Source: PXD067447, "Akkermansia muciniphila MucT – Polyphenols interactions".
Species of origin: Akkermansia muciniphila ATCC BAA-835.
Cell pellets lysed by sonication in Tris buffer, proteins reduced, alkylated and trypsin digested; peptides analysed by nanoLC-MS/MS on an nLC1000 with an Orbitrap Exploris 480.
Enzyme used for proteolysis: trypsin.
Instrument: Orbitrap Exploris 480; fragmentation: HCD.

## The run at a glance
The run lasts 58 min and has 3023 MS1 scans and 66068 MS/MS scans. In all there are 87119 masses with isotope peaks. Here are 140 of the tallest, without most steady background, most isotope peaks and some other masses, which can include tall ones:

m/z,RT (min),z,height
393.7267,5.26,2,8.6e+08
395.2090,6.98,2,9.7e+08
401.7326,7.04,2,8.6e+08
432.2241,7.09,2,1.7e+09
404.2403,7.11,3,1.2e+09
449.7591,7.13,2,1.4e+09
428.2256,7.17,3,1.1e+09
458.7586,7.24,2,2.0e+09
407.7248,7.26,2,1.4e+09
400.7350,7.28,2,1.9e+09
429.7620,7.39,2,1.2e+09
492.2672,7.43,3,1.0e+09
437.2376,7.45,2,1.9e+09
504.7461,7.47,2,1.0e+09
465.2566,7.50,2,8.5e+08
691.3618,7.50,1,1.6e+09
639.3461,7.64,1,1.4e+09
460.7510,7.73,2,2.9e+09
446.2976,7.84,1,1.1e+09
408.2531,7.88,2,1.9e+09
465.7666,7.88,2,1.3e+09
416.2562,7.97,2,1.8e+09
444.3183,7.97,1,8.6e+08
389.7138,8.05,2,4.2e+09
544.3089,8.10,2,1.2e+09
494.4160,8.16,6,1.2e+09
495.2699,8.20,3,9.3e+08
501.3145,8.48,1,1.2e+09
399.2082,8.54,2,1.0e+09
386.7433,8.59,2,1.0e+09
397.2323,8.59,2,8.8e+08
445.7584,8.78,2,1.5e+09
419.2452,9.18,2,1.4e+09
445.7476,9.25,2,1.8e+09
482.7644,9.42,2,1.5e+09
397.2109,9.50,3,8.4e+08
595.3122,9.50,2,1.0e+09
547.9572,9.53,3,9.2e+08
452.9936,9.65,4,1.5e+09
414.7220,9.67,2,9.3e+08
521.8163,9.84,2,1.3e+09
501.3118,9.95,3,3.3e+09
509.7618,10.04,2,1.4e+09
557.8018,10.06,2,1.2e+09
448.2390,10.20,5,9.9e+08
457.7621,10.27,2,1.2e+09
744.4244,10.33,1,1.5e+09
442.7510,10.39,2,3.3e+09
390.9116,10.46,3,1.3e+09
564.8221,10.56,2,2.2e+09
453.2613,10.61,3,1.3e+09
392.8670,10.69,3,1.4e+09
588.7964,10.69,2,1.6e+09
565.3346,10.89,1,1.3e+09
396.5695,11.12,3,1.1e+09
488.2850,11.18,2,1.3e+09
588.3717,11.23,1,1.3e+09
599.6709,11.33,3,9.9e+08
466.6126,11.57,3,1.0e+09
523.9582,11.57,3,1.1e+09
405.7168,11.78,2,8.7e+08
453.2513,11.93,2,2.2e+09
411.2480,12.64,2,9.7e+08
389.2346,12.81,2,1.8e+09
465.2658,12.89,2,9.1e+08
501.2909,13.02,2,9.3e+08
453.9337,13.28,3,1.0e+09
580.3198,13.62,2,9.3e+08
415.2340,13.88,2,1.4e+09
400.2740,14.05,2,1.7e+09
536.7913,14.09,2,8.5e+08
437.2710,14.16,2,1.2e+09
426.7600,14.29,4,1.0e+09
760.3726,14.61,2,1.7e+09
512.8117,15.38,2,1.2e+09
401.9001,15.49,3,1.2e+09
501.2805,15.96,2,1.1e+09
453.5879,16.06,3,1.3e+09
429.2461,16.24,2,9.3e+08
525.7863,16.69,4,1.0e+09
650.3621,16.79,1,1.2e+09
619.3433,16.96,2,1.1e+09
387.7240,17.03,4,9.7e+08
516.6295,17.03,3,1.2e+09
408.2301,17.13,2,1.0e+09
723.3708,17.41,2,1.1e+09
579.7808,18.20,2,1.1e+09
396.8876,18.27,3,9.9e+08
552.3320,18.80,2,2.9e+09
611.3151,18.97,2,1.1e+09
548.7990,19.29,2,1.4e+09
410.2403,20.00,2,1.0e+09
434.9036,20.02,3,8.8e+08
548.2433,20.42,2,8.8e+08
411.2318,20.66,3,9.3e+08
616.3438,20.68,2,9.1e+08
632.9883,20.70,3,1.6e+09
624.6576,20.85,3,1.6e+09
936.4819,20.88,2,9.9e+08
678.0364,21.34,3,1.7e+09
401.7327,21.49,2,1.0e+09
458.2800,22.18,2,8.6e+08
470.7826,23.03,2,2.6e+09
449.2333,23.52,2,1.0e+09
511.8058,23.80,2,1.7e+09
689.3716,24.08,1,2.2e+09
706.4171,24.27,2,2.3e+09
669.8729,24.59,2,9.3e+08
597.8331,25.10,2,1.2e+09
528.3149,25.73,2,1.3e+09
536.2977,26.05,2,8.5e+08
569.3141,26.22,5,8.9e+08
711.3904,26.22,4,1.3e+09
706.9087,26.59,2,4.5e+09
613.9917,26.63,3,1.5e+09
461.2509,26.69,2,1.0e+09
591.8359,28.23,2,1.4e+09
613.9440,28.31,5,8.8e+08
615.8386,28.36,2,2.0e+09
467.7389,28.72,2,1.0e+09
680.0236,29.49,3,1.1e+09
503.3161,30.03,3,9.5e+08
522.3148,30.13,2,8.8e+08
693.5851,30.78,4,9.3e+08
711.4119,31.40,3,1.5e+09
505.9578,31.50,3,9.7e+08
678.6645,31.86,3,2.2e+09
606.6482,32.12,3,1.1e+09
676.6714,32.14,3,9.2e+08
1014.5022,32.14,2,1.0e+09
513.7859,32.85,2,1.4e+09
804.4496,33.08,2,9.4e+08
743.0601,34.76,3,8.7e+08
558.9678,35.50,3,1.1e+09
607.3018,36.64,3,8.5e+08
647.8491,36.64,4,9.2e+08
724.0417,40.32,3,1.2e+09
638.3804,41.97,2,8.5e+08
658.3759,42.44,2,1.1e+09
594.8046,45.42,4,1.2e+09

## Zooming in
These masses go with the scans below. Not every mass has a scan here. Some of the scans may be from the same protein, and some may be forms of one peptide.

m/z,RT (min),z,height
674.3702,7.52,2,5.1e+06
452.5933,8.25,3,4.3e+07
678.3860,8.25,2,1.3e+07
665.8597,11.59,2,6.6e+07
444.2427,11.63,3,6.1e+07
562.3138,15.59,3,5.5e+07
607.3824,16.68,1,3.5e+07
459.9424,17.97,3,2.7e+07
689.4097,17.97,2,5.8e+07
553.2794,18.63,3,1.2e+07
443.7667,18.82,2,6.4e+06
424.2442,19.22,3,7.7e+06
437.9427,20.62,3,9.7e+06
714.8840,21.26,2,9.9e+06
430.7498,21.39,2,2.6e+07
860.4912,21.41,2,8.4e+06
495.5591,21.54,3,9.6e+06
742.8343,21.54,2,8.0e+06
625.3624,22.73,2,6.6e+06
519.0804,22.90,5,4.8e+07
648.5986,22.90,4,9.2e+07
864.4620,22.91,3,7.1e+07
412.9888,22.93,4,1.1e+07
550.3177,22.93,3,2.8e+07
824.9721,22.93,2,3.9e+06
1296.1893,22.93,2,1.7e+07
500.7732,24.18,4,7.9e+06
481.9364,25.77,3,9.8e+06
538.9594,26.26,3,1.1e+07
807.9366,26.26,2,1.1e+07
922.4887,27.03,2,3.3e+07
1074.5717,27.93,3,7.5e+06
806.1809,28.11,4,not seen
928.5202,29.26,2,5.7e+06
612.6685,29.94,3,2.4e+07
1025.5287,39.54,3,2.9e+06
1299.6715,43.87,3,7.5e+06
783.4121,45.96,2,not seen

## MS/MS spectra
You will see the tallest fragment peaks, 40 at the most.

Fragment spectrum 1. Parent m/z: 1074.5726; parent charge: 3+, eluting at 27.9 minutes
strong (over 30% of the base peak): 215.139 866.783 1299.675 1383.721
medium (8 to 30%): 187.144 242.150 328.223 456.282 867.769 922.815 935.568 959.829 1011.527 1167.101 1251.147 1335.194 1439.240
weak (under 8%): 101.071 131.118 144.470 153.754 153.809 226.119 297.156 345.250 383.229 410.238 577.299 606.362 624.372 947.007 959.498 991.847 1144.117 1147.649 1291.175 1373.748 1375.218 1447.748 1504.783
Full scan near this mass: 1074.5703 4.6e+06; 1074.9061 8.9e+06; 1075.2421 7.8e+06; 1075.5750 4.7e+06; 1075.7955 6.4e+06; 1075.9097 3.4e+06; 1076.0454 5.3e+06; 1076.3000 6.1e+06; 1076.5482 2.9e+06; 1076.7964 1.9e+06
Assigned peaks: y9+ at 935.57 | y11+ at 1147.65 | y13+ at 1373.75 | y17++ at 947.01 | y18++ at 1011.53 | y21++ at 1167.10 | y23++ at 1251.15 | y24++ at 1299.68 | y25++ at 1335.19 | y26++ at 1383.72 | y27++ at 1447.75 | b2+ at 215.14 | b3+ at 328.22 | b4+ at 456.28 | b6+ at 624.37 | y26-NH3++ at 1375.22 | y27-NH3++ at 1439.24 | b6-H2O+ at 606.36 | a2+ at 187.14 | internal-QP at 226.12 | internal-IQ at 242.15 | internal-QPA at 297.16 | internal-IQPA at 410.24 | internal-PPAPVD at 577.30 | immonium Q at 101.07
Ranking:
1. TIIQPAPPAPVDEPERHPEPDLSAPVPVPR [90%]
From: Tubulin/FtsZ GTPase (Amuc_0152, B2ULV2)

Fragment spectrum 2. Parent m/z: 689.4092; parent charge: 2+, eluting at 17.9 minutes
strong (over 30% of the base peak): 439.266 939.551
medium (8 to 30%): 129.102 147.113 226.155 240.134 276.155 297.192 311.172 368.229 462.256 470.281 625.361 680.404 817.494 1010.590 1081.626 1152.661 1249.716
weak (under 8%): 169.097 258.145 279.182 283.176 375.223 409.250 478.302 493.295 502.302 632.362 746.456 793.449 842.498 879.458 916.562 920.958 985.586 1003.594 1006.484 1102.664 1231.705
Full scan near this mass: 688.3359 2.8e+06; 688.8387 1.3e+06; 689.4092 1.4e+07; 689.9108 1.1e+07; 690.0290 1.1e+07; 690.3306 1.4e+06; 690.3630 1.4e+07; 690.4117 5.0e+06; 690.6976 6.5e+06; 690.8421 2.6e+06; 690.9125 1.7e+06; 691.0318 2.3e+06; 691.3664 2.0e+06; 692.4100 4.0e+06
Assigned peaks: y1+ at 147.11 | y2+ at 276.16 | y3+ at 375.22 | y4+ at 462.26 | y6+ at 632.36 | y8+ at 842.50 | y9+ at 939.55 | y9++ at 470.28 | y10+ at 1010.59 | y11+ at 1081.63 | y12+ at 1152.66 | y13+ at 1249.72 | y13++ at 625.36 | b2+ at 226.16 | b3+ at 297.19 | b4+ at 368.23 | b5+ at 439.27 | b8+ at 746.46 | b9+ at 817.49 | b9++ at 409.25 | b10+ at 916.56 | b11+ at 1003.59 | b11++ at 502.30 | b12+ at 1102.66 | b13+ at 1231.71 | y1-H2O+ at 129.10 | y2-H2O+ at 258.15 | b3-H2O+ at 279.18 | b11-H2O+ at 985.59 | b11-H2O++ at 493.30 | parent-H2O++ at 680.40 | internal-PA at 169.10 | internal-PAA at 240.13 | internal-PAAA at 311.17 | internal-PPIAV at 478.30
Ranking:
1. KPAAAPPIAVSVEK [99%]
From: Uncharacterized protein (Amuc_1169, B2URA9)

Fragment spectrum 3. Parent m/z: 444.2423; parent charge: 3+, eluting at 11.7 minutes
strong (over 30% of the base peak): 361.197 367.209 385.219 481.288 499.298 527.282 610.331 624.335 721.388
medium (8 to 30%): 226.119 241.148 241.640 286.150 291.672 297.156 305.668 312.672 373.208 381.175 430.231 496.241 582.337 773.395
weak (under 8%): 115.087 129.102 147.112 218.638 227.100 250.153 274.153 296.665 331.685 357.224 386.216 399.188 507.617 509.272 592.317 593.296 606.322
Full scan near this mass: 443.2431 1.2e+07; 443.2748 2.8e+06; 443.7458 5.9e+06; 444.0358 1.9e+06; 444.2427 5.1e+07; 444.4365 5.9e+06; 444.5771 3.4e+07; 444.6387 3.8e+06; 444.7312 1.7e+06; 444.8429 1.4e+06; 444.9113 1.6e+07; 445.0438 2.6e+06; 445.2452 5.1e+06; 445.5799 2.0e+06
Assigned peaks: y1+ at 147.11 | y3+ at 373.21 | y4+ at 430.23 | y5+ at 527.28 | y6+ at 624.34 | y6++ at 312.67 | y7+ at 721.39 | y7++ at 361.20 | b2+ at 286.15 | b3+ at 385.22 | b4++ at 241.64 | b5+ at 610.33 | b5++ at 305.67 | y1-H2O+ at 129.10 | y5-H2O+ at 509.27 | y6-H2O+ at 606.32 | b3-H2O+ at 367.21 | b5-H2O+ at 592.32 | b5-H2O++ at 296.67 | b5-NH3++ at 297.16 | a3+ at 357.22 | a5+ at 582.34 | internal-PQ at 226.12 | internal-PE at 227.10 | internal-PGPE at 381.18 | internal-RVPQ at 481.29
Ranking:
1. ERVPQPPPGPEK [99%]
From: Lipoprotein (CXU09_03270, A0AAP8TAI8)

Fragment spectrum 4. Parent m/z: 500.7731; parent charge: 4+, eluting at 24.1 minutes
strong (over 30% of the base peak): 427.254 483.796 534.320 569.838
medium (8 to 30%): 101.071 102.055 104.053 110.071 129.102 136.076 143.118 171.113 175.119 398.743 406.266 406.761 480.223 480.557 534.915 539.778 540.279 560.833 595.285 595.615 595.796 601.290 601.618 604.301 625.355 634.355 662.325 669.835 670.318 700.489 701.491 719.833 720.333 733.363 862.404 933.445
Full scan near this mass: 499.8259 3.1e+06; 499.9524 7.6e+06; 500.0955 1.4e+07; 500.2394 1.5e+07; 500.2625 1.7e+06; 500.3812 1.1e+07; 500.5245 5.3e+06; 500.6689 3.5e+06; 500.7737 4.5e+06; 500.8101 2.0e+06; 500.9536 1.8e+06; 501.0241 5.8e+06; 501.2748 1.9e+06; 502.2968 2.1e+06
Assigned peaks: y1+ at 175.12 | y7++ at 398.74 | y8++ at 427.25 | y9++ at 483.80 | y10++ at 534.32 | y11++ at 569.84 | y12++ at 634.36 | b5+ at 662.33 | b6+ at 733.36 | b7+ at 862.40 | b8+ at 933.45 | y11-H2O++ at 560.83 | y12-H2O++ at 625.36 | internal-LG-CO at 143.12 | internal-LG at 171.11 | immonium Q at 101.07 | immonium E at 102.06
Ranking:
1. TQRFEAEATLGPLASPRR [90%]
From: Lipoprotein (CXU09_03270, A0AAP8TAI8)

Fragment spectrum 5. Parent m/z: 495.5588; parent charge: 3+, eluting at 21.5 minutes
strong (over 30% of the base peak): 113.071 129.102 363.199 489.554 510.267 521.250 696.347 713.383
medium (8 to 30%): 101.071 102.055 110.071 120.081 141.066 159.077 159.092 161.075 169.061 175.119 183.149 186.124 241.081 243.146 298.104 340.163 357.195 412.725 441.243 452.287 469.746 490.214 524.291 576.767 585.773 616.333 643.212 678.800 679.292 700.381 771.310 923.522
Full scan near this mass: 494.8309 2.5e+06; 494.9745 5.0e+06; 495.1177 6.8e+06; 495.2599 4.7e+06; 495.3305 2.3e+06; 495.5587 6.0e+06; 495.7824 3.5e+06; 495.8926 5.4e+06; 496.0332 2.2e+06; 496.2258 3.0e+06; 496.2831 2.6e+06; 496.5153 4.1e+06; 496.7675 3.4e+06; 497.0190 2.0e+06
Assigned peaks: y1+ at 175.12 | y3+ at 363.20 | y4+ at 510.27 | y5+ at 696.35 | y6++ at 412.73 | y8++ at 469.75 | y9++ at 521.25 | y10++ at 585.77 | y12++ at 678.80 | y5-NH3++ at 340.16 | y10-H2O++ at 576.77 | b2-NH3+ at 169.06 | b3-NH3+ at 298.10 | b7-H2O+ at 643.21 | b8-H2O+ at 771.31 | a1+ at 101.07 | parent-H2O+++ at 489.55 | internal-GK at 186.12 | internal-GGK at 243.15 | immonium E at 102.06 | immonium F at 120.08 | immonium W at 159.09
Ranking:
1. QGEECGGKWFTSR [99%]
From: Uncharacterized protein (Amuc_1169, B2URA9)

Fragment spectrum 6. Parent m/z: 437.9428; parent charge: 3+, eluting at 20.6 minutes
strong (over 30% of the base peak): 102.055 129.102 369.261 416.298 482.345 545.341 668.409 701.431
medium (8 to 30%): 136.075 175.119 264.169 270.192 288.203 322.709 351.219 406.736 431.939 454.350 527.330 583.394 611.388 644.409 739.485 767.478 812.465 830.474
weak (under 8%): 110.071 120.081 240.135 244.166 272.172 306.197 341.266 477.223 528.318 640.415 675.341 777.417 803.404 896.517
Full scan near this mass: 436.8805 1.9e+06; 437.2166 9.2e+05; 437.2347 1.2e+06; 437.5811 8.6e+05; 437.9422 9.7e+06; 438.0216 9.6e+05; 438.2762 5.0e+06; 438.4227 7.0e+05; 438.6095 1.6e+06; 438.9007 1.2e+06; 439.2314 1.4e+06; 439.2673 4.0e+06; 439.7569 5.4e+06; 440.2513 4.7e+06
Assigned peaks: y1+ at 175.12 | y2+ at 288.20 | y3+ at 416.30 | y4+ at 545.34 | y5+ at 644.41 | y5++ at 322.71 | y6+ at 701.43 | y6++ at 351.22 | y7+ at 830.47 | b2+ at 270.19 | b3+ at 369.26 | b4+ at 482.35 | b5+ at 611.39 | b5++ at 306.20 | b6+ at 668.41 | b7+ at 767.48 | b8+ at 896.52 | y4-H2O+ at 527.33 | y4-NH3+ at 528.32 | y4-H2O++ at 264.17 | y7-H2O+ at 812.47 | y7-H2O++ at 406.74 | a3+ at 341.27 | a4+ at 454.35 | a5+ at 583.39 | a6+ at 640.42 | a7+ at 739.49 | parent-H2O+++ at 431.94 | immonium E at 102.06
Ranking:
1. RIVIEGVEKLR [99%]
From: UDP-N-acetylglucosamine 1-carboxyvinyltransferase (murA, B2UNJ3)

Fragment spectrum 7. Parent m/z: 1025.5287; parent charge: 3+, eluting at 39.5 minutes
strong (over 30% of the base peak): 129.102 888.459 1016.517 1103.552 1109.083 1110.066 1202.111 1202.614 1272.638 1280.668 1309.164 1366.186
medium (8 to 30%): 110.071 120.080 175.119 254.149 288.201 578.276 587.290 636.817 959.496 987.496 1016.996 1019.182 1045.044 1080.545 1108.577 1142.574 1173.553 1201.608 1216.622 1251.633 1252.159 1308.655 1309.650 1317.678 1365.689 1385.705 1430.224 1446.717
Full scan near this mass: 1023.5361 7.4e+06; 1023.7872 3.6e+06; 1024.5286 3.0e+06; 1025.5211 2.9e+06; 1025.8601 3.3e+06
Assigned peaks: y1+ at 175.12 | y2+ at 288.20 | y8+ at 888.46 | y9+ at 959.50 | y10+ at 1016.52 | y11+ at 1103.55 | y12+ at 1216.62 | y13+ at 1317.68 | y14+ at 1446.72 | b12+ at 1173.55 | b13++ at 636.82 | b14+ at 1385.71 | b24++ at 1142.57 | b12-H2O++ at 578.28
Ranking:
1. MGADIKVDNGTAVISGVETLSGAPVMASDLR [90%]
From: UDP-N-acetylglucosamine 1-carboxyvinyltransferase (murA, B2UNJ3)

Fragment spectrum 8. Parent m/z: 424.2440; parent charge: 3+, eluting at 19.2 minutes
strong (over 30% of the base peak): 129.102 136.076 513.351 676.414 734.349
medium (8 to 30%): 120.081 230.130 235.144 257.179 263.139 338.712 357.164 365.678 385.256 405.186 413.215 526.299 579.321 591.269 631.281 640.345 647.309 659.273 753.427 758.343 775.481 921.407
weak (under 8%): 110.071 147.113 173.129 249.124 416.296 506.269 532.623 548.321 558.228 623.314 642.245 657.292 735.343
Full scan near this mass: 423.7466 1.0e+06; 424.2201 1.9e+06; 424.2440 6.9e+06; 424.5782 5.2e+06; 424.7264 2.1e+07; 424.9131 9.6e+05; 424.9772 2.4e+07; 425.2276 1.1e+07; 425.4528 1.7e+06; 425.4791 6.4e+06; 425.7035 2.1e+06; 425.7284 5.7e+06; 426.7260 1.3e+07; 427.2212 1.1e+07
Assigned peaks: y1+ at 147.11 | y3+ at 413.22 | y4+ at 526.30 | y5+ at 640.35 | y6+ at 753.43 | y9++ at 579.32 | y1-H2O+ at 129.10 | y5-NH3+ at 623.31 | y8-H2O++ at 506.27 | immonium H at 110.07 | immonium F at 120.08
Ranking:
1. LKEFINLHEK [90%]
From: Uncharacterized protein (Amuc_1169, B2URA9)
Probable co-eluting peptide: TDRDNGVYVYPLRK [z=4] - y3+ at 416.30 | y4+ at 513.35 | b6+ at 659.27 | y5+ at 676.41 | b7+ at 758.34 | y6+ at 775.48 | b8+ at 921.41

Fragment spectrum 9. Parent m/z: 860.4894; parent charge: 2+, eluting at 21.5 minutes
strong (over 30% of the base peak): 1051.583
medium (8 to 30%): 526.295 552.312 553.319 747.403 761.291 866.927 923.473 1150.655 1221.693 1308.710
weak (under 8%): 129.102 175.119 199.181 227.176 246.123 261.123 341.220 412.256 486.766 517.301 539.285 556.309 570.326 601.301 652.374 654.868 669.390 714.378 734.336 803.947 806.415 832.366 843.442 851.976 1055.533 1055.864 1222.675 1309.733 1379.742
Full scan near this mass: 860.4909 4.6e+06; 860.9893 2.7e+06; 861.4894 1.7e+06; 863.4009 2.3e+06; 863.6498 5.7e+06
Assigned peaks: y1+ at 175.12 | y5+ at 553.32 | y9+ at 1051.58 | y9++ at 526.30 | y10+ at 1150.66 | y11+ at 1221.69 | y12+ at 1308.71 | y12++ at 654.87 | y13+ at 1379.74 | y14++ at 747.40 | y15++ at 803.95 | b2+ at 227.18 | b3+ at 341.22 | b4+ at 412.26 | b6+ at 570.33 | b7+ at 669.39 | b6-H2O+ at 552.31 | b7-NH3+ at 652.37 | b9-NH3+ at 923.47 | a2+ at 199.18 | parent-NH3++ at 851.98
Ranking:
1. LLNASAVPC(pam)KVHLGAR [70%]
From: Tubulin/FtsZ GTPase (Amuc_0152, B2ULV2), if the peptide is right

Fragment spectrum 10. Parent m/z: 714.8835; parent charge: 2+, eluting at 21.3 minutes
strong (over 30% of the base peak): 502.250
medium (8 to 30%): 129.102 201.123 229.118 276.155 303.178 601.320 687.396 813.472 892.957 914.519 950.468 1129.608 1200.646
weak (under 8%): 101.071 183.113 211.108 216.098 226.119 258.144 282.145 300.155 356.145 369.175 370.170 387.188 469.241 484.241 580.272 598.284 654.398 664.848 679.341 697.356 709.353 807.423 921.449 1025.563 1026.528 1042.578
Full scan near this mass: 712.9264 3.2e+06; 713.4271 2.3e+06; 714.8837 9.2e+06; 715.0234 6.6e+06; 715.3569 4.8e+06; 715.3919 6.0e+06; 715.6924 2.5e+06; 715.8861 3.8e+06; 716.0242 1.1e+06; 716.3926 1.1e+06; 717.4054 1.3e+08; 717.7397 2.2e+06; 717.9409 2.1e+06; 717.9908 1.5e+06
Assigned peaks: y2+ at 276.16 | y4+ at 502.25 | y5+ at 601.32 | y7+ at 813.47 | y8+ at 914.52 | y9+ at 1042.58 | y10+ at 1129.61 | y11+ at 1200.65 | b2+ at 229.12 | b3+ at 300.16 | b4+ at 387.19 | y1-H2O+ at 129.10 | y2-H2O+ at 258.14 | y4-H2O+ at 484.24 | b2-H2O+ at 211.11 | b3-H2O+ at 282.15 | b4-H2O+ at 369.18 | b6-H2O+ at 598.28 | b7-H2O+ at 697.36 | a2+ at 201.12 | internal-SQ at 216.10 | internal-PEE at 356.15 | immonium Q at 101.07
Ranking:
1. EVASQTVLVPEEK [99%]
From: Tubulin/FtsZ GTPase (Amuc_0152, B2ULV2)

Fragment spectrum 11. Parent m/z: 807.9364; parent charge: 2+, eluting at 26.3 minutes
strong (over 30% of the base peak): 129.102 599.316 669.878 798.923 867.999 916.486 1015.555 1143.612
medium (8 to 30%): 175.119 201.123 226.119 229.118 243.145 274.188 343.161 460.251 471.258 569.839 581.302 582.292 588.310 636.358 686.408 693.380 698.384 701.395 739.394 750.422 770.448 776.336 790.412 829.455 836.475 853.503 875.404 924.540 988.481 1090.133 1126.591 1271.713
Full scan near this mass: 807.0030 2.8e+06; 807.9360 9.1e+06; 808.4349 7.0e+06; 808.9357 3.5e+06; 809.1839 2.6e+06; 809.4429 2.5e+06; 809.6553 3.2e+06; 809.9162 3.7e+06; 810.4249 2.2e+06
Assigned peaks: y1+ at 175.12 | y8+ at 853.50 | y11++ at 569.84 | y13++ at 669.88 | y8-NH3+ at 836.48 | parent-H2O++ at 798.92
Ranking:
1. FEAEATLGPLASPRR [90%]
From: Lipoprotein (CXU09_03270, A0AAP8TAI8)

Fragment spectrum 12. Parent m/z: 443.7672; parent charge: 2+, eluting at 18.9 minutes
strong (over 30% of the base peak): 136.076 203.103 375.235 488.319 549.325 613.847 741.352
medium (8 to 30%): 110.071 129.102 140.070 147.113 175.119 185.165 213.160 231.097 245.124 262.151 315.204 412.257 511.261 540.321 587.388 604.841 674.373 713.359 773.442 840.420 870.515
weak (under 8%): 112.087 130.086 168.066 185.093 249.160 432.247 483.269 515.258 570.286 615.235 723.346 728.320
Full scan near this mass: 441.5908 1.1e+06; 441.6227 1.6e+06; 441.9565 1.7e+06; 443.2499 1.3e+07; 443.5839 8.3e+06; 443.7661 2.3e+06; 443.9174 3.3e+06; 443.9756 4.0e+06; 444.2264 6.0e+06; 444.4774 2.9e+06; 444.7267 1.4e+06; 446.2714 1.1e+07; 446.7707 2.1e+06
Assigned peaks: y1+ at 147.11 | y4+ at 432.25 | y6+ at 674.37 | y7+ at 773.44 | b2+ at 213.16 | y1-H2O+ at 129.10 | y1-NH3+ at 130.09 | a2+ at 185.17
Ranking:
1. IVIEGVEK [90%]
From: UDP-N-acetylglucosamine 1-carboxyvinyltransferase (murA, B2UNJ3)
Probable co-eluting peptide: TEARGPEVILSR [z=3] - y1+ at 175.12 | b2+ at 231.10 | y2+ at 262.15 | y3+ at 375.24 | y4+ at 488.32 | b5+ at 515.26 | y5+ at 587.39 | b7+ at 741.35 | b8+ at 840.42

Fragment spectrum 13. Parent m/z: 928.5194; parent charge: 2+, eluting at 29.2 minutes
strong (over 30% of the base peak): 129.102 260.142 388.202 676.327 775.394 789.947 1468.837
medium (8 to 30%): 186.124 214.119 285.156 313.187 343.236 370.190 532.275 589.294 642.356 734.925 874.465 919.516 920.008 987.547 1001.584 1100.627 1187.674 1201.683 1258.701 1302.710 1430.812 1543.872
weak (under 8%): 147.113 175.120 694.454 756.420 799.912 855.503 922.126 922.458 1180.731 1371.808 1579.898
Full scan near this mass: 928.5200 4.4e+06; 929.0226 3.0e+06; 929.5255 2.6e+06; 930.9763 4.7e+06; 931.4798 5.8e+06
Assigned peaks: y1+ at 147.11 | y6+ at 532.28 | y7+ at 589.29 | y8+ at 676.33 | y9+ at 775.39 | y10+ at 874.47 | y11+ at 987.55 | y12+ at 1100.63 | y13+ at 1201.68 | y14+ at 1258.70 | y15+ at 1371.81 | y16+ at 1468.84 | y16++ at 734.93 | b2+ at 260.14 | b3+ at 388.20 | b7+ at 756.42 | b11+ at 1180.73 | y1-H2O+ at 129.10 | y2-H2O+ at 186.12 | y17-NH3+ at 1579.90 | y17-H2O++ at 789.95 | b3-H2O+ at 370.19 | parent-H2O++ at 919.52 | parent-NH3++ at 920.01
Ranking:
1. MKQPLGTLLVVSGPSGSGK [99%]
From: Guanylate kinase (Amuc_1489, B2UL38)
Probable co-eluting peptide: NVVIKDSVFLVNGQPVK [z=2] - b2+ at 214.12 | b3+ at 313.19 | y3+ at 343.24 | y6+ at 642.36 | y9+ at 1001.58 | y11+ at 1187.67 | y12+ at 1302.71

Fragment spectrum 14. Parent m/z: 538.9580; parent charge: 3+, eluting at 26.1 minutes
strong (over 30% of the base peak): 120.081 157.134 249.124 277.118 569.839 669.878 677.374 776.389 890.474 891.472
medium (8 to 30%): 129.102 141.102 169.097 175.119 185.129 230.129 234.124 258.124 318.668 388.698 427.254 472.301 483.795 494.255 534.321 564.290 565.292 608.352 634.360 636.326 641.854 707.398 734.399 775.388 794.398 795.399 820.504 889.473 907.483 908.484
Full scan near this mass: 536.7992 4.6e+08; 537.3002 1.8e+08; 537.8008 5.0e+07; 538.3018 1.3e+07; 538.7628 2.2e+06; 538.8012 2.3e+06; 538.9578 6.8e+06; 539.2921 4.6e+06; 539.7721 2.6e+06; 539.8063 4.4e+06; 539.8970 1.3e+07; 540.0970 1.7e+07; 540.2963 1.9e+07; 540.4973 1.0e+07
The same neutral mass as scan 11, in a different charge state and at about the same time. Recurring here: scan 11's y1+, y11++ and y13++.
Assigned peaks: y1+ at 175.12 | y8++ at 427.25 | y9++ at 483.80 | y10++ at 534.32 | y11++ at 569.84 | y12++ at 634.36 | y13++ at 669.88 | y14++ at 734.40 | b2+ at 277.12 | a2+ at 249.12 | internal-LA-CO at 157.13 | internal-LA at 185.13 | immonium F at 120.08
Ranking:
1. FEAEATLGPLASPRR [99%]
From: Lipoprotein (CXU09_03270, A0AAP8TAI8)

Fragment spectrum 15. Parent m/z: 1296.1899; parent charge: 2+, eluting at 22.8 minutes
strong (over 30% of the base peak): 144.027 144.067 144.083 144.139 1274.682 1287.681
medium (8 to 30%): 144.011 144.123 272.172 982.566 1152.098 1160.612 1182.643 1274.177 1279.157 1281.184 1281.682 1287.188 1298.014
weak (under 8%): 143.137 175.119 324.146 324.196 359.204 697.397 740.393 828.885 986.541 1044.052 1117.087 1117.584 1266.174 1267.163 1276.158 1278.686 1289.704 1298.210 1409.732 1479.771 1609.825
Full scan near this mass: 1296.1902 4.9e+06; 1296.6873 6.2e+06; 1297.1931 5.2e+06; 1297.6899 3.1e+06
Assigned peaks: y1+ at 175.12 | y2+ at 272.17 | y3+ at 359.20 | y7+ at 697.40 | y10+ at 982.57 | y12+ at 1182.64 | y18++ at 986.54 | b12+ at 1409.73 | b14+ at 1609.83 | b21++ at 1117.09 | b22++ at 1160.61 | b22-NH3++ at 1152.10 | parent-H2O++ at 1287.19 | parent-NH3++ at 1287.68 | b21++ 13C at 1117.58
Ranking:
1. SALPHNKTQRFEAEATLGPLASPR [90%]
From: Lipoprotein (CXU09_03270, A0AAP8TAI8)

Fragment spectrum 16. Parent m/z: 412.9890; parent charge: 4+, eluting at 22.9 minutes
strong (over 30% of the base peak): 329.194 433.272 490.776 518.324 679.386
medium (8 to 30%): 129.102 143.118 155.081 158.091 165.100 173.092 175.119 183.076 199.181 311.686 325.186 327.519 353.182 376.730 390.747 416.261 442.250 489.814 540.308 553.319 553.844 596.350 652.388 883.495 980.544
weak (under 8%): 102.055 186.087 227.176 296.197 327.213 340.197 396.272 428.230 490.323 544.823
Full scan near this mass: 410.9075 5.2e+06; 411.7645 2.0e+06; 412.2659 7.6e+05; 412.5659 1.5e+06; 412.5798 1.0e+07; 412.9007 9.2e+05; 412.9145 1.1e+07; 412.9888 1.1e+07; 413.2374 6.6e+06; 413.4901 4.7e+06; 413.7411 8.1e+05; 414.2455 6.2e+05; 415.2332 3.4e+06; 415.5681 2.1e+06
Assigned peaks: y1+ at 175.12 | y4+ at 416.26 | y5+ at 553.32 | y6+ at 652.39 | y7++ at 390.75 | y8+ at 883.50 | y8++ at 442.25 | y9+ at 980.54 | y9++ at 490.78 | y9+++ at 327.52 | y10++ at 540.31 | b2+ at 227.18 | y1-NH3+ at 158.09 | a2+ at 199.18 | internal-VPCK at 428.23
Ranking:
1. LLNASAVPCKVHLGAR [99%]
From: Tubulin/FtsZ GTPase (Amuc_0152, B2ULV2)

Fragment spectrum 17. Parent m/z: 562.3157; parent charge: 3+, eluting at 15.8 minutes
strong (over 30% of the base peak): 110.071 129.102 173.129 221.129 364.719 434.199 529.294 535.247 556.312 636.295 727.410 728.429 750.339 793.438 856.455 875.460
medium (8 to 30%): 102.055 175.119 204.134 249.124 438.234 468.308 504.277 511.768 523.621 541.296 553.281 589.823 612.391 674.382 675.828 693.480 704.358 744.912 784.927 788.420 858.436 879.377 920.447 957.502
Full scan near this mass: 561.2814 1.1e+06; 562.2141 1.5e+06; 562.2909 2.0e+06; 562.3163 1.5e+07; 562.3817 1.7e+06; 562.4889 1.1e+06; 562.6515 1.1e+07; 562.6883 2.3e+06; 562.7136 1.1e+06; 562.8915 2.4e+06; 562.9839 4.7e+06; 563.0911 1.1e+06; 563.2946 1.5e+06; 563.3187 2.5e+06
Assigned peaks: y1+ at 175.12 | y4+ at 434.20 | y5+ at 535.25 | y6+ at 636.30 | y7+ at 750.34 | y8+ at 879.38 | y13++ at 744.91 | y14++ at 793.44 | y14+++ at 529.29 | b6+ at 693.48 | b8++ at 468.31 | y14-NH3++ at 784.93 | parent-H2O+++ at 556.31 | immonium E at 102.06
Ranking:
1. VPLRVKLENTTGSDR [99%]
From: Uncharacterized protein (Amuc_1169, B2URA9)
Probable co-eluting peptide: GVRVTVDETPDKIGAK [z=3] - b7+ at 727.41 | y7+ at 728.43 | b8+ at 856.46 | b9+ at 957.50

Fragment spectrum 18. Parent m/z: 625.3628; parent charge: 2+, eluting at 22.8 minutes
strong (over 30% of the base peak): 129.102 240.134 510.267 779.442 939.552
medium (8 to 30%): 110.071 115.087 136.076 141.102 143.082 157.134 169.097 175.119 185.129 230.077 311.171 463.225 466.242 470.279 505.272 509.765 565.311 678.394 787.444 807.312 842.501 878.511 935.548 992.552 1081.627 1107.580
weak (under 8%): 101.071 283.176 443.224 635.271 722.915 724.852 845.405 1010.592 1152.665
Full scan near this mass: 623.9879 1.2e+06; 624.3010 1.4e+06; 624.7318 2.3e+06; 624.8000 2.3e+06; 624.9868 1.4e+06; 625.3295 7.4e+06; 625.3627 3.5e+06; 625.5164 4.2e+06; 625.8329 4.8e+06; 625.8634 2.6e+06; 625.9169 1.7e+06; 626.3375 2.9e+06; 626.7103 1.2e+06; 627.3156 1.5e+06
Relative to scan 2, this peptide measures about 128.09 Da lighter. Shared peaks include scan 2's y8+, y9+, y9++, y10+, y11+ and y12+. Shifted by that mass: scan 2's b3+ to 169.10 (b2+ here), b4+ to 240.13 (b3+ here), b5+ to 311.17 (b4+ here).
Assigned peaks: y8+ at 842.50 | y9+ at 939.55 | y9++ at 470.28 | y10+ at 1010.59 | y11+ at 1081.63 | y12+ at 1152.67 | b2+ at 169.10 | b3+ at 240.13 | b4+ at 311.17 | b6+ at 505.27 | y1-H2O+ at 129.10 | a2+ at 141.10 | a4+ at 283.18
Ranking:
1. PAAAPPIAVSVEK [99%]
From: Uncharacterized protein (Amuc_1169, B2URA9)

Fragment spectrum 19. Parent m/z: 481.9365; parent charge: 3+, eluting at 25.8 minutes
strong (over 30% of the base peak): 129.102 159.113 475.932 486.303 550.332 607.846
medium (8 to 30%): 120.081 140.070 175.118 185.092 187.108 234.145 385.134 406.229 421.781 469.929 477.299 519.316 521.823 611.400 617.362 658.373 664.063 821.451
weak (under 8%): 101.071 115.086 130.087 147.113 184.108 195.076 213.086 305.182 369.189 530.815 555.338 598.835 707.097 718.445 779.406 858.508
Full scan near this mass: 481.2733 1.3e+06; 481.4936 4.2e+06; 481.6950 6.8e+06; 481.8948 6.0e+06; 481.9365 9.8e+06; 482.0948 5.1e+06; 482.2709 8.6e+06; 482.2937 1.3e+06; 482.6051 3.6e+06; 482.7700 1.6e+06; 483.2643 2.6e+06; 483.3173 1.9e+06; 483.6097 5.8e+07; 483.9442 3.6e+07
Assigned peaks: y1+ at 175.12 | y7++ at 421.78 | y8++ at 486.30 | y9++ at 521.82 | y10++ at 550.33 | y11++ at 607.85 | y12++ at 658.37 | y5-NH3+ at 611.40 | y8-H2O++ at 477.30 | y11-H2O++ at 598.84 | b2-NH3+ at 213.09 | b4-NH3+ at 385.13 | a1+ at 101.07 | parent-H2O+++ at 475.93
Ranking:
1. QTDGAETIALRLR [99%]
From: Guanylate kinase (Amuc_1489, B2UL38)

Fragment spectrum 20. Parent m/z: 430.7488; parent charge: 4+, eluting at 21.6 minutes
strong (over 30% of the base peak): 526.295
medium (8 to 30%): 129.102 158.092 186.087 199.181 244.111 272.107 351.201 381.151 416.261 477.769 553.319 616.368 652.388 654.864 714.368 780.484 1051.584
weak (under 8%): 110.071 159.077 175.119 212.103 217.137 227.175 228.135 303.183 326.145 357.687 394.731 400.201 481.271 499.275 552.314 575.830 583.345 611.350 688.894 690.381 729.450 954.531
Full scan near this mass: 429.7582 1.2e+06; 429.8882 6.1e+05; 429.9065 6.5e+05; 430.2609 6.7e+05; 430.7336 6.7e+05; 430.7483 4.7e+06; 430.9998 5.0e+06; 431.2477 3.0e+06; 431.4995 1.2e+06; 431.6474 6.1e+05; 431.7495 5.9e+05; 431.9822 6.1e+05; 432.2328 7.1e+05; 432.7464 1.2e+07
Against scan 16, the neutral mass is about 71.04 Da heavier. Shared peaks include scan 16's b2+, y1+, y4+, y5+ and y6+. Shifted by that mass, divided by the ion's charge: scan 16's y8+ to 954.53, y8++ to 477.77, y9+ to 1051.58, y9++ to 526.30, y9+++ to 351.20.
Assigned peaks: y1+ at 175.12 | y4+ at 416.26 | y5+ at 553.32 | y6+ at 652.39 | y7+ at 780.48 | y8+ at 954.53 | y8++ at 477.77 | y9+ at 1051.58 | y9++ at 526.30 | y9+++ at 351.20 | y10++ at 575.83 | y11++ at 611.35 | y12++ at 654.86 | y13++ at 690.38 | b2+ at 227.18 | y1-NH3+ at 158.09 | b6-H2O+ at 552.31 | a2+ at 199.18 | internal-AS at 159.08 | internal-NA at 186.09 | internal-LN at 228.14 | internal-PC(pam)-CO at 244.11 | internal-PC(pam) at 272.11 | internal-PC(pam)K at 400.20 | immonium H at 110.07
Ranking:
1. LLNASAVPC(pam)KVHLGAR [90%]
From: Tubulin/FtsZ GTPase (Amuc_0152, B2ULV2)

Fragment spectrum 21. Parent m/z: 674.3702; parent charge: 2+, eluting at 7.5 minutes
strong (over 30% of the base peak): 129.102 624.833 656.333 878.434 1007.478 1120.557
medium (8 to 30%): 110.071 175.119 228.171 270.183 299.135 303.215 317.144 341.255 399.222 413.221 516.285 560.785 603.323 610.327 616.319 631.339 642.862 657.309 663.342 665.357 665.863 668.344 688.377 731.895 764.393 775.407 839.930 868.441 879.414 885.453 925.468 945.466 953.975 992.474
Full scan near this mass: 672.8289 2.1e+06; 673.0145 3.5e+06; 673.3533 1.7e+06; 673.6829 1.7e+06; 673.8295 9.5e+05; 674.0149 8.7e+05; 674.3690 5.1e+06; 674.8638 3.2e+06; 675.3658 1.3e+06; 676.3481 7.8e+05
Assigned peaks: y2+ at 303.22 | y6+ at 663.34 | y7+ at 764.39 | y8+ at 878.43 | y9+ at 1007.48 | y10+ at 1120.56 | y10++ at 560.79 | y11++ at 624.83 | b2+ at 228.17 | b3+ at 341.26 | y1-H2O+ at 129.10 | y11-NH3++ at 616.32 | parent-H2O++ at 665.36 | internal-NTT-H2O at 299.14 | internal-NTT at 317.14
Ranking:
1. VKLENTTGSDRK [90%]
From: Uncharacterized protein (Amuc_1169, B2URA9)

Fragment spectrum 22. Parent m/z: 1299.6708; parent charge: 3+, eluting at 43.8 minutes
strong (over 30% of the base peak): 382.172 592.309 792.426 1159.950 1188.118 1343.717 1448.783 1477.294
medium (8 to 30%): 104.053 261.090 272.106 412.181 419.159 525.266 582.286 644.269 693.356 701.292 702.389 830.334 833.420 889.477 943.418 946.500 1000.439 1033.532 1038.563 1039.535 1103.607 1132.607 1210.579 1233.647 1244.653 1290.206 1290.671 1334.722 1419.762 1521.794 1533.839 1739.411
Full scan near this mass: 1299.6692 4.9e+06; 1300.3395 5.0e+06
Assigned peaks: y3+ at 382.17 | y5+ at 592.31 | y6+ at 693.36 | y7+ at 792.43 | y8+ at 889.48 | y9+ at 946.50 | y10+ at 1033.53 | y11+ at 1132.61 | y12+ at 1233.65 | y19++ at 1039.54 | y22++ at 1188.12 | y23++ at 1244.65 | y25++ at 1343.72 | y27++ at 1448.78 | y28++ at 1477.29 | y29++ at 1533.84 | y34++ at 1739.41 | b4+ at 419.16 | b7+ at 644.27 | b8+ at 701.29 | b9+ at 830.33 | b10+ at 943.42 | b11+ at 1000.44 | b13+ at 1210.58 | b3-H2O+ at 272.11 | internal-ME at 261.09 | internal-PAGGE at 412.18 | internal-PAGGEL at 525.27 | immonium M at 104.05
Ranking:
1. ASMEPAGGELGPIPTLPSINWEKTSVTVSGPVTPLPHE isolated at M+1 [99%]
From: Uncharacterized protein (Amuc_1169, B2URA9)

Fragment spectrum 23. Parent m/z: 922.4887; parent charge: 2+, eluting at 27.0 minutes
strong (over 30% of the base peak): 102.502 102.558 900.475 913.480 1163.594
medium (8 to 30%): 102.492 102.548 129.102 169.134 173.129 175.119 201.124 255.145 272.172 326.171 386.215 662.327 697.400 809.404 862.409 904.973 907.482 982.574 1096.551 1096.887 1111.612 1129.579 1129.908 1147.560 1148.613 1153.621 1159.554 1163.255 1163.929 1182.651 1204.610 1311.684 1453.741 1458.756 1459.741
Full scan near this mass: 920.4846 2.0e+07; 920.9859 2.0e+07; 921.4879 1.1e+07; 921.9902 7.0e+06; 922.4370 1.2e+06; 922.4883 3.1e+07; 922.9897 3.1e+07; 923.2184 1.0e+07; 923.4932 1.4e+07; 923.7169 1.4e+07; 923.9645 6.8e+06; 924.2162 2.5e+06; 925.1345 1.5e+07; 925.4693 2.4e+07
Compared with scan 4, the neutral mass is about 156.10 Da lighter. Recurring here: scan 4's b5+, b7+ and y1+.
Assigned peaks: y1+ at 175.12 | y2+ at 272.17 | y7+ at 697.40 | y10+ at 982.57 | y11+ at 1111.61 | y12+ at 1182.65 | y13+ at 1311.68 | y14+ at 1458.76 | b3+ at 386.22 | b5+ at 662.33 | b7+ at 862.41 | b11+ at 1204.61 | y2-NH3+ at 255.15 | parent-H2O++ at 913.48
Ranking:
1. TQRFEAEATLGPLASPR [99%]
From: Lipoprotein (CXU09_03270, A0AAP8TAI8)

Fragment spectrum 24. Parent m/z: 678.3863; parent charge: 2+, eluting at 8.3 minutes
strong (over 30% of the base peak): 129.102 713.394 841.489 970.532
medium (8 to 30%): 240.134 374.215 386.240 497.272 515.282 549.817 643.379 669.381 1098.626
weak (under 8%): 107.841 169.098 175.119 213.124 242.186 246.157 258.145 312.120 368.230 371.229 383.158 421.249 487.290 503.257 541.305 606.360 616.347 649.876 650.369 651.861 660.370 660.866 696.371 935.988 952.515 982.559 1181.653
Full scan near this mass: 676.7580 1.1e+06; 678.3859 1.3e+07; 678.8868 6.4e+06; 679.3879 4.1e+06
Assigned peaks: y1+ at 175.12 | y2+ at 246.16 | y4+ at 374.22 | y5+ at 503.26 | y6+ at 616.35 | y7+ at 713.39 | y8+ at 841.49 | y8++ at 421.25 | y9+ at 970.53 | y10+ at 1098.63 | y10++ at 549.82 | y11++ at 606.36 | y12++ at 649.88 | b3+ at 258.15 | b4+ at 386.24 | b5+ at 515.28 | b6+ at 643.38 | b9+ at 982.56 | b12+ at 1181.65 | y7-NH3+ at 696.37 | y9-H2O+ at 952.52 | y10-NH3++ at 541.31 | b3-H2O+ at 240.13 | b4-H2O+ at 368.23 | b5-H2O+ at 497.27 | a5+ at 487.29 | parent-H2O++ at 669.38 | internal-IK at 242.19 | internal-IKE at 371.23
Ranking:
1. GSIKEKPIEGAAR [99%]
From: Uncharacterized protein (Amuc_1169, B2URA9)

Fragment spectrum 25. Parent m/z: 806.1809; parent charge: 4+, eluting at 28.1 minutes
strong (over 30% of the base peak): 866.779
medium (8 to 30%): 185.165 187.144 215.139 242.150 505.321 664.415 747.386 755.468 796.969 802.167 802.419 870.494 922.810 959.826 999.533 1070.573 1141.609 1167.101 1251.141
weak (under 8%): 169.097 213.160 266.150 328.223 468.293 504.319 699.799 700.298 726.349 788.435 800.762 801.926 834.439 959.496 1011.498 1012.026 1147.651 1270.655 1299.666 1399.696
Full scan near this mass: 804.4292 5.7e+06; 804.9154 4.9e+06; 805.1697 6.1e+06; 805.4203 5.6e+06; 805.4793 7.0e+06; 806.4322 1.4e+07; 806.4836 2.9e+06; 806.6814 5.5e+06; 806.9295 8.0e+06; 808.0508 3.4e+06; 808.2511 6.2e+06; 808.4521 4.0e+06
The same neutral mass as scan 1, at another charge and at about the same time. Recurring here: that scan's b2+, b3+, y11+, y21++, y23++ and y24++.
Assigned peaks: y4+ at 468.29 | y6+ at 664.42 | y11+ at 1147.65 | y21++ at 1167.10 | y23++ at 1251.14 | y23+++ at 834.44 | y24++ at 1299.67 | y24+++ at 866.78 | y26+++ at 922.81 | b2+ at 215.14 | b3+ at 328.22 | y14-NH3++ at 747.39 | b24-H2O++ at 1270.66 | a2+ at 187.14 | parent-NH3++++ at 801.93 | internal-PA at 169.10 | internal-IQ at 242.15 | internal-PAP at 266.15
Ranking:
1. TIIQPAPPAPVDEPERHPEPDLSAPVPVPR [90%]
From: Tubulin/FtsZ GTPase (Amuc_0152, B2ULV2)

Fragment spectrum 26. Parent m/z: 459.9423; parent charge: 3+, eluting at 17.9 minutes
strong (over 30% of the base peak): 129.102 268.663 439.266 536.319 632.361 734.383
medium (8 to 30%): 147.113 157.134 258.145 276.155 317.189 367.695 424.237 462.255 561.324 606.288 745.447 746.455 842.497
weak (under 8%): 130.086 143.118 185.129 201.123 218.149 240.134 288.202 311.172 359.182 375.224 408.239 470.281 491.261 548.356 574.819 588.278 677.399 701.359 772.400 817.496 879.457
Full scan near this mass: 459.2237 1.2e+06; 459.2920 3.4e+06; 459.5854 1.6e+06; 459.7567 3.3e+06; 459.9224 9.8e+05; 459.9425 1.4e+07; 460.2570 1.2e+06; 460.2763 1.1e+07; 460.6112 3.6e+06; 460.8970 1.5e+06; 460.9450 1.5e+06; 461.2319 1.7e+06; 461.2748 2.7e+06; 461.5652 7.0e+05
Same neutral mass as scan 2, in a different charge state and at about the same time. Recurring here: scan 2's b9+, y1+, y2+, y3+, y4+, y6+, y8+ and y9++.
Assigned peaks: y1+ at 147.11 | y2+ at 276.16 | y3+ at 375.22 | y4+ at 462.26 | y5+ at 561.32 | y6+ at 632.36 | y7+ at 745.45 | y8+ at 842.50 | y9++ at 470.28 | b5+ at 439.27 | b6+ at 536.32 | b6++ at 268.66 | b7++ at 317.19 | b8+ at 746.46 | b9+ at 817.50 | y1-H2O+ at 129.10 | y1-NH3+ at 130.09 | y2-H2O+ at 258.15 | internal-IA-CO at 157.13 | internal-IA at 185.13 | internal-PAA at 240.13 | internal-PAAA at 311.17
Ranking:
1. KPAAAPPIAVSVEK [99%]
From: Uncharacterized protein (Amuc_1169, B2URA9)

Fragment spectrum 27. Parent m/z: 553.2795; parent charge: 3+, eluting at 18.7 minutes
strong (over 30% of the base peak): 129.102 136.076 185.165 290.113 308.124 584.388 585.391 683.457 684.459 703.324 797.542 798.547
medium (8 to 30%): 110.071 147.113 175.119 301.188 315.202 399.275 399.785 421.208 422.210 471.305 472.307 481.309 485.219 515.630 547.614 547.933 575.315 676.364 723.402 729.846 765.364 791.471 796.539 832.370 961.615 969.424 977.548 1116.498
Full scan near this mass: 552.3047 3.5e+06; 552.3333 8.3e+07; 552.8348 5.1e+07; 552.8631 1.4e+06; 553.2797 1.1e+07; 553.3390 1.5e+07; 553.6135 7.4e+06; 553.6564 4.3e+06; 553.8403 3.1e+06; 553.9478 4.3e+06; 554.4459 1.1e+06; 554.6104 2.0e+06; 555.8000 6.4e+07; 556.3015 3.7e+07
Assigned peaks: y1+ at 175.12 | y6+ at 703.32 | y7+ at 832.37 | y8+ at 969.42 | y8++ at 485.22 | y9+ at 1116.50 | y12++ at 729.85 | y13++ at 765.36 | b3+ at 301.19 | immonium H at 110.07
Ranking:
1. KATLQFHEGWNGNR [99%]
From: Uncharacterized protein (Amuc_1169, B2URA9)
Probable co-eluting peptide: GSYLVIRPAK [z=2] - y1+ at 147.11 | b3+ at 308.12 | y3+ at 315.20 | b4+ at 421.21 | y4+ at 471.31 | y5+ at 584.39 | y6+ at 683.46 | y7+ at 796.54

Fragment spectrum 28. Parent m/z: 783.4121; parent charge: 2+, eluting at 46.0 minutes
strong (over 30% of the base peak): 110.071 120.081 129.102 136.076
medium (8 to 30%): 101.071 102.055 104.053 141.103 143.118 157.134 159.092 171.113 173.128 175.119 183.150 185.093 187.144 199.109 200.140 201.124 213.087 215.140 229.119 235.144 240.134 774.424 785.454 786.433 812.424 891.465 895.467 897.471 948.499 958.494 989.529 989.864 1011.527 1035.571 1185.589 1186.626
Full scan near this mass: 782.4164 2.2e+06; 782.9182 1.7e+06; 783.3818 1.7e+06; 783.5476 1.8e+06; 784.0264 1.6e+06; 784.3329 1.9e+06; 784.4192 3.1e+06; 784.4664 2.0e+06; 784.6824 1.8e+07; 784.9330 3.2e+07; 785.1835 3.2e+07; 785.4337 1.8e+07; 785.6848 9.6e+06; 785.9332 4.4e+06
Assigned peaks: none made
Ranking: none found

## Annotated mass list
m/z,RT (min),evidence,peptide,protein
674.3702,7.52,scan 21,VKLENTTGSDRK,Uncharacterized protein (B2URA9)
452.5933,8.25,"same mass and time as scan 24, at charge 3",GSIKEKPIEGAAR,Uncharacterized protein (B2URA9)
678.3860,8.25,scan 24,GSIKEKPIEGAAR,Uncharacterized protein (B2URA9)
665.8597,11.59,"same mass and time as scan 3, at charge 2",ERVPQPPPGPEK,Lipoprotein (A0AAP8TAI8)
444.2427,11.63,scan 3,ERVPQPPPGPEK,Lipoprotein (A0AAP8TAI8)
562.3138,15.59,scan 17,VPLRVKLENTTGSDR,Uncharacterized protein (B2URA9)
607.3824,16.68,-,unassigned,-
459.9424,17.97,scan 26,KPAAAPPIAVSVEK,Uncharacterized protein (B2URA9)
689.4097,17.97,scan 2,KPAAAPPIAVSVEK,Uncharacterized protein (B2URA9)
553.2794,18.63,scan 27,KATLQFHEGWNGNR,Uncharacterized protein (B2URA9)
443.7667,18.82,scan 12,IVIEGVEK,murA
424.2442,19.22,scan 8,LKEFINLHEK,Uncharacterized protein (B2URA9)
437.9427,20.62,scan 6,RIVIEGVEKLR,murA
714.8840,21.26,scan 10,EVASQTVLVPEEK,Tubulin/FtsZ GTPase (B2ULV2)
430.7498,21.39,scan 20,LLNASAVPC(pam)KVHLGAR,Tubulin/FtsZ GTPase (B2ULV2)
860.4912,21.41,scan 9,LLNASAVPC(pam)KVHLGAR (uncertain),"Tubulin/FtsZ GTPase (B2ULV2), if the peptide is right"
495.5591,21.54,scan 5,QGEECGGKWFTSR,Uncharacterized protein (B2URA9)
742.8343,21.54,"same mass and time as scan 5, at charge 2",QGEECGGKWFTSR,Uncharacterized protein (B2URA9)
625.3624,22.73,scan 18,PAAAPPIAVSVEK,Uncharacterized protein (B2URA9)
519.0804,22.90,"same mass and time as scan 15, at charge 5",SALPHNKTQRFEAEATLGPLASPR,Lipoprotein (A0AAP8TAI8)
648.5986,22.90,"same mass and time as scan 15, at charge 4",SALPHNKTQRFEAEATLGPLASPR,Lipoprotein (A0AAP8TAI8)
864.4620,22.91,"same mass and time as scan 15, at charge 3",SALPHNKTQRFEAEATLGPLASPR,Lipoprotein (A0AAP8TAI8)
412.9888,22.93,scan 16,LLNASAVPCKVHLGAR,Tubulin/FtsZ GTPase (B2ULV2)
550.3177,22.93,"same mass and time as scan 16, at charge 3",LLNASAVPCKVHLGAR,Tubulin/FtsZ GTPase (B2ULV2)
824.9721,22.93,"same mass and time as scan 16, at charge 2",LLNASAVPCKVHLGAR,Tubulin/FtsZ GTPase (B2ULV2)
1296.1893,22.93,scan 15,SALPHNKTQRFEAEATLGPLASPR,Lipoprotein (A0AAP8TAI8)
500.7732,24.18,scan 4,TQRFEAEATLGPLASPRR,Lipoprotein (A0AAP8TAI8)
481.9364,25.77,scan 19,QTDGAETIALRLR,Guanylate kinase (B2UL38)
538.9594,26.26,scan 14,FEAEATLGPLASPRR,Lipoprotein (A0AAP8TAI8)
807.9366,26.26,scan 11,FEAEATLGPLASPRR,Lipoprotein (A0AAP8TAI8)
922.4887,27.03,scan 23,TQRFEAEATLGPLASPR,Lipoprotein (A0AAP8TAI8)
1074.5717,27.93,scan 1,TIIQPAPPAPVDEPERHPEPDLSAPVPVPR,Tubulin/FtsZ GTPase (B2ULV2)
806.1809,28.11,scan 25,TIIQPAPPAPVDEPERHPEPDLSAPVPVPR,Tubulin/FtsZ GTPase (B2ULV2)
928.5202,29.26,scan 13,MKQPLGTLLVVSGPSGSGK,Guanylate kinase (B2UL38)
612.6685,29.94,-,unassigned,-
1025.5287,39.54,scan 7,MGADIKVDNGTAVISGVETLSGAPVMASDLR,murA
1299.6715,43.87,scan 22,ASMEPAGGELGPIPTLPSINWEKTSVTVSGPVTPLPHE isolated at M+1,Uncharacterized protein (B2URA9)
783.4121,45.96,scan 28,unassigned,-

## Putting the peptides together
- Scans 1, 10, 16, 20 and 25: 3 peptides of Tubulin/FtsZ GTPase (Amuc_0152, B2ULV2). These scans cover residues 51-66, 335-347 and 355-384 of its 485 residues. Scan 9 may belong here too.
- Scans 2, 5, 8, 17, 18, 21, 22, 24, 26 and 27: 9 peptides of Uncharacterized protein (Amuc_1169, B2URA9). These scans cover residues 28-41, 52-80, 243-252, 382-407 and 490-527 of its 527 residues.
- Scans 3, 4, 11, 14, 15 and 23: 5 peptides of Lipoprotein (CXU09_03270, A0AAP8TAI8). These scans cover residues 40-76 of its 76 residues.
- Scans 6, 7 and 12: 3 peptides of UDP-N-acetylglucosamine 1-carboxyvinyltransferase (murA, B2UNJ3). These scans cover residues 215-225 and 345-375 of its 425 residues.
- Scans 13 and 19: 2 peptides of Guanylate kinase (Amuc_1489, B2UL38). These scans cover residues 4-22 and 145-157 of its 200 residues.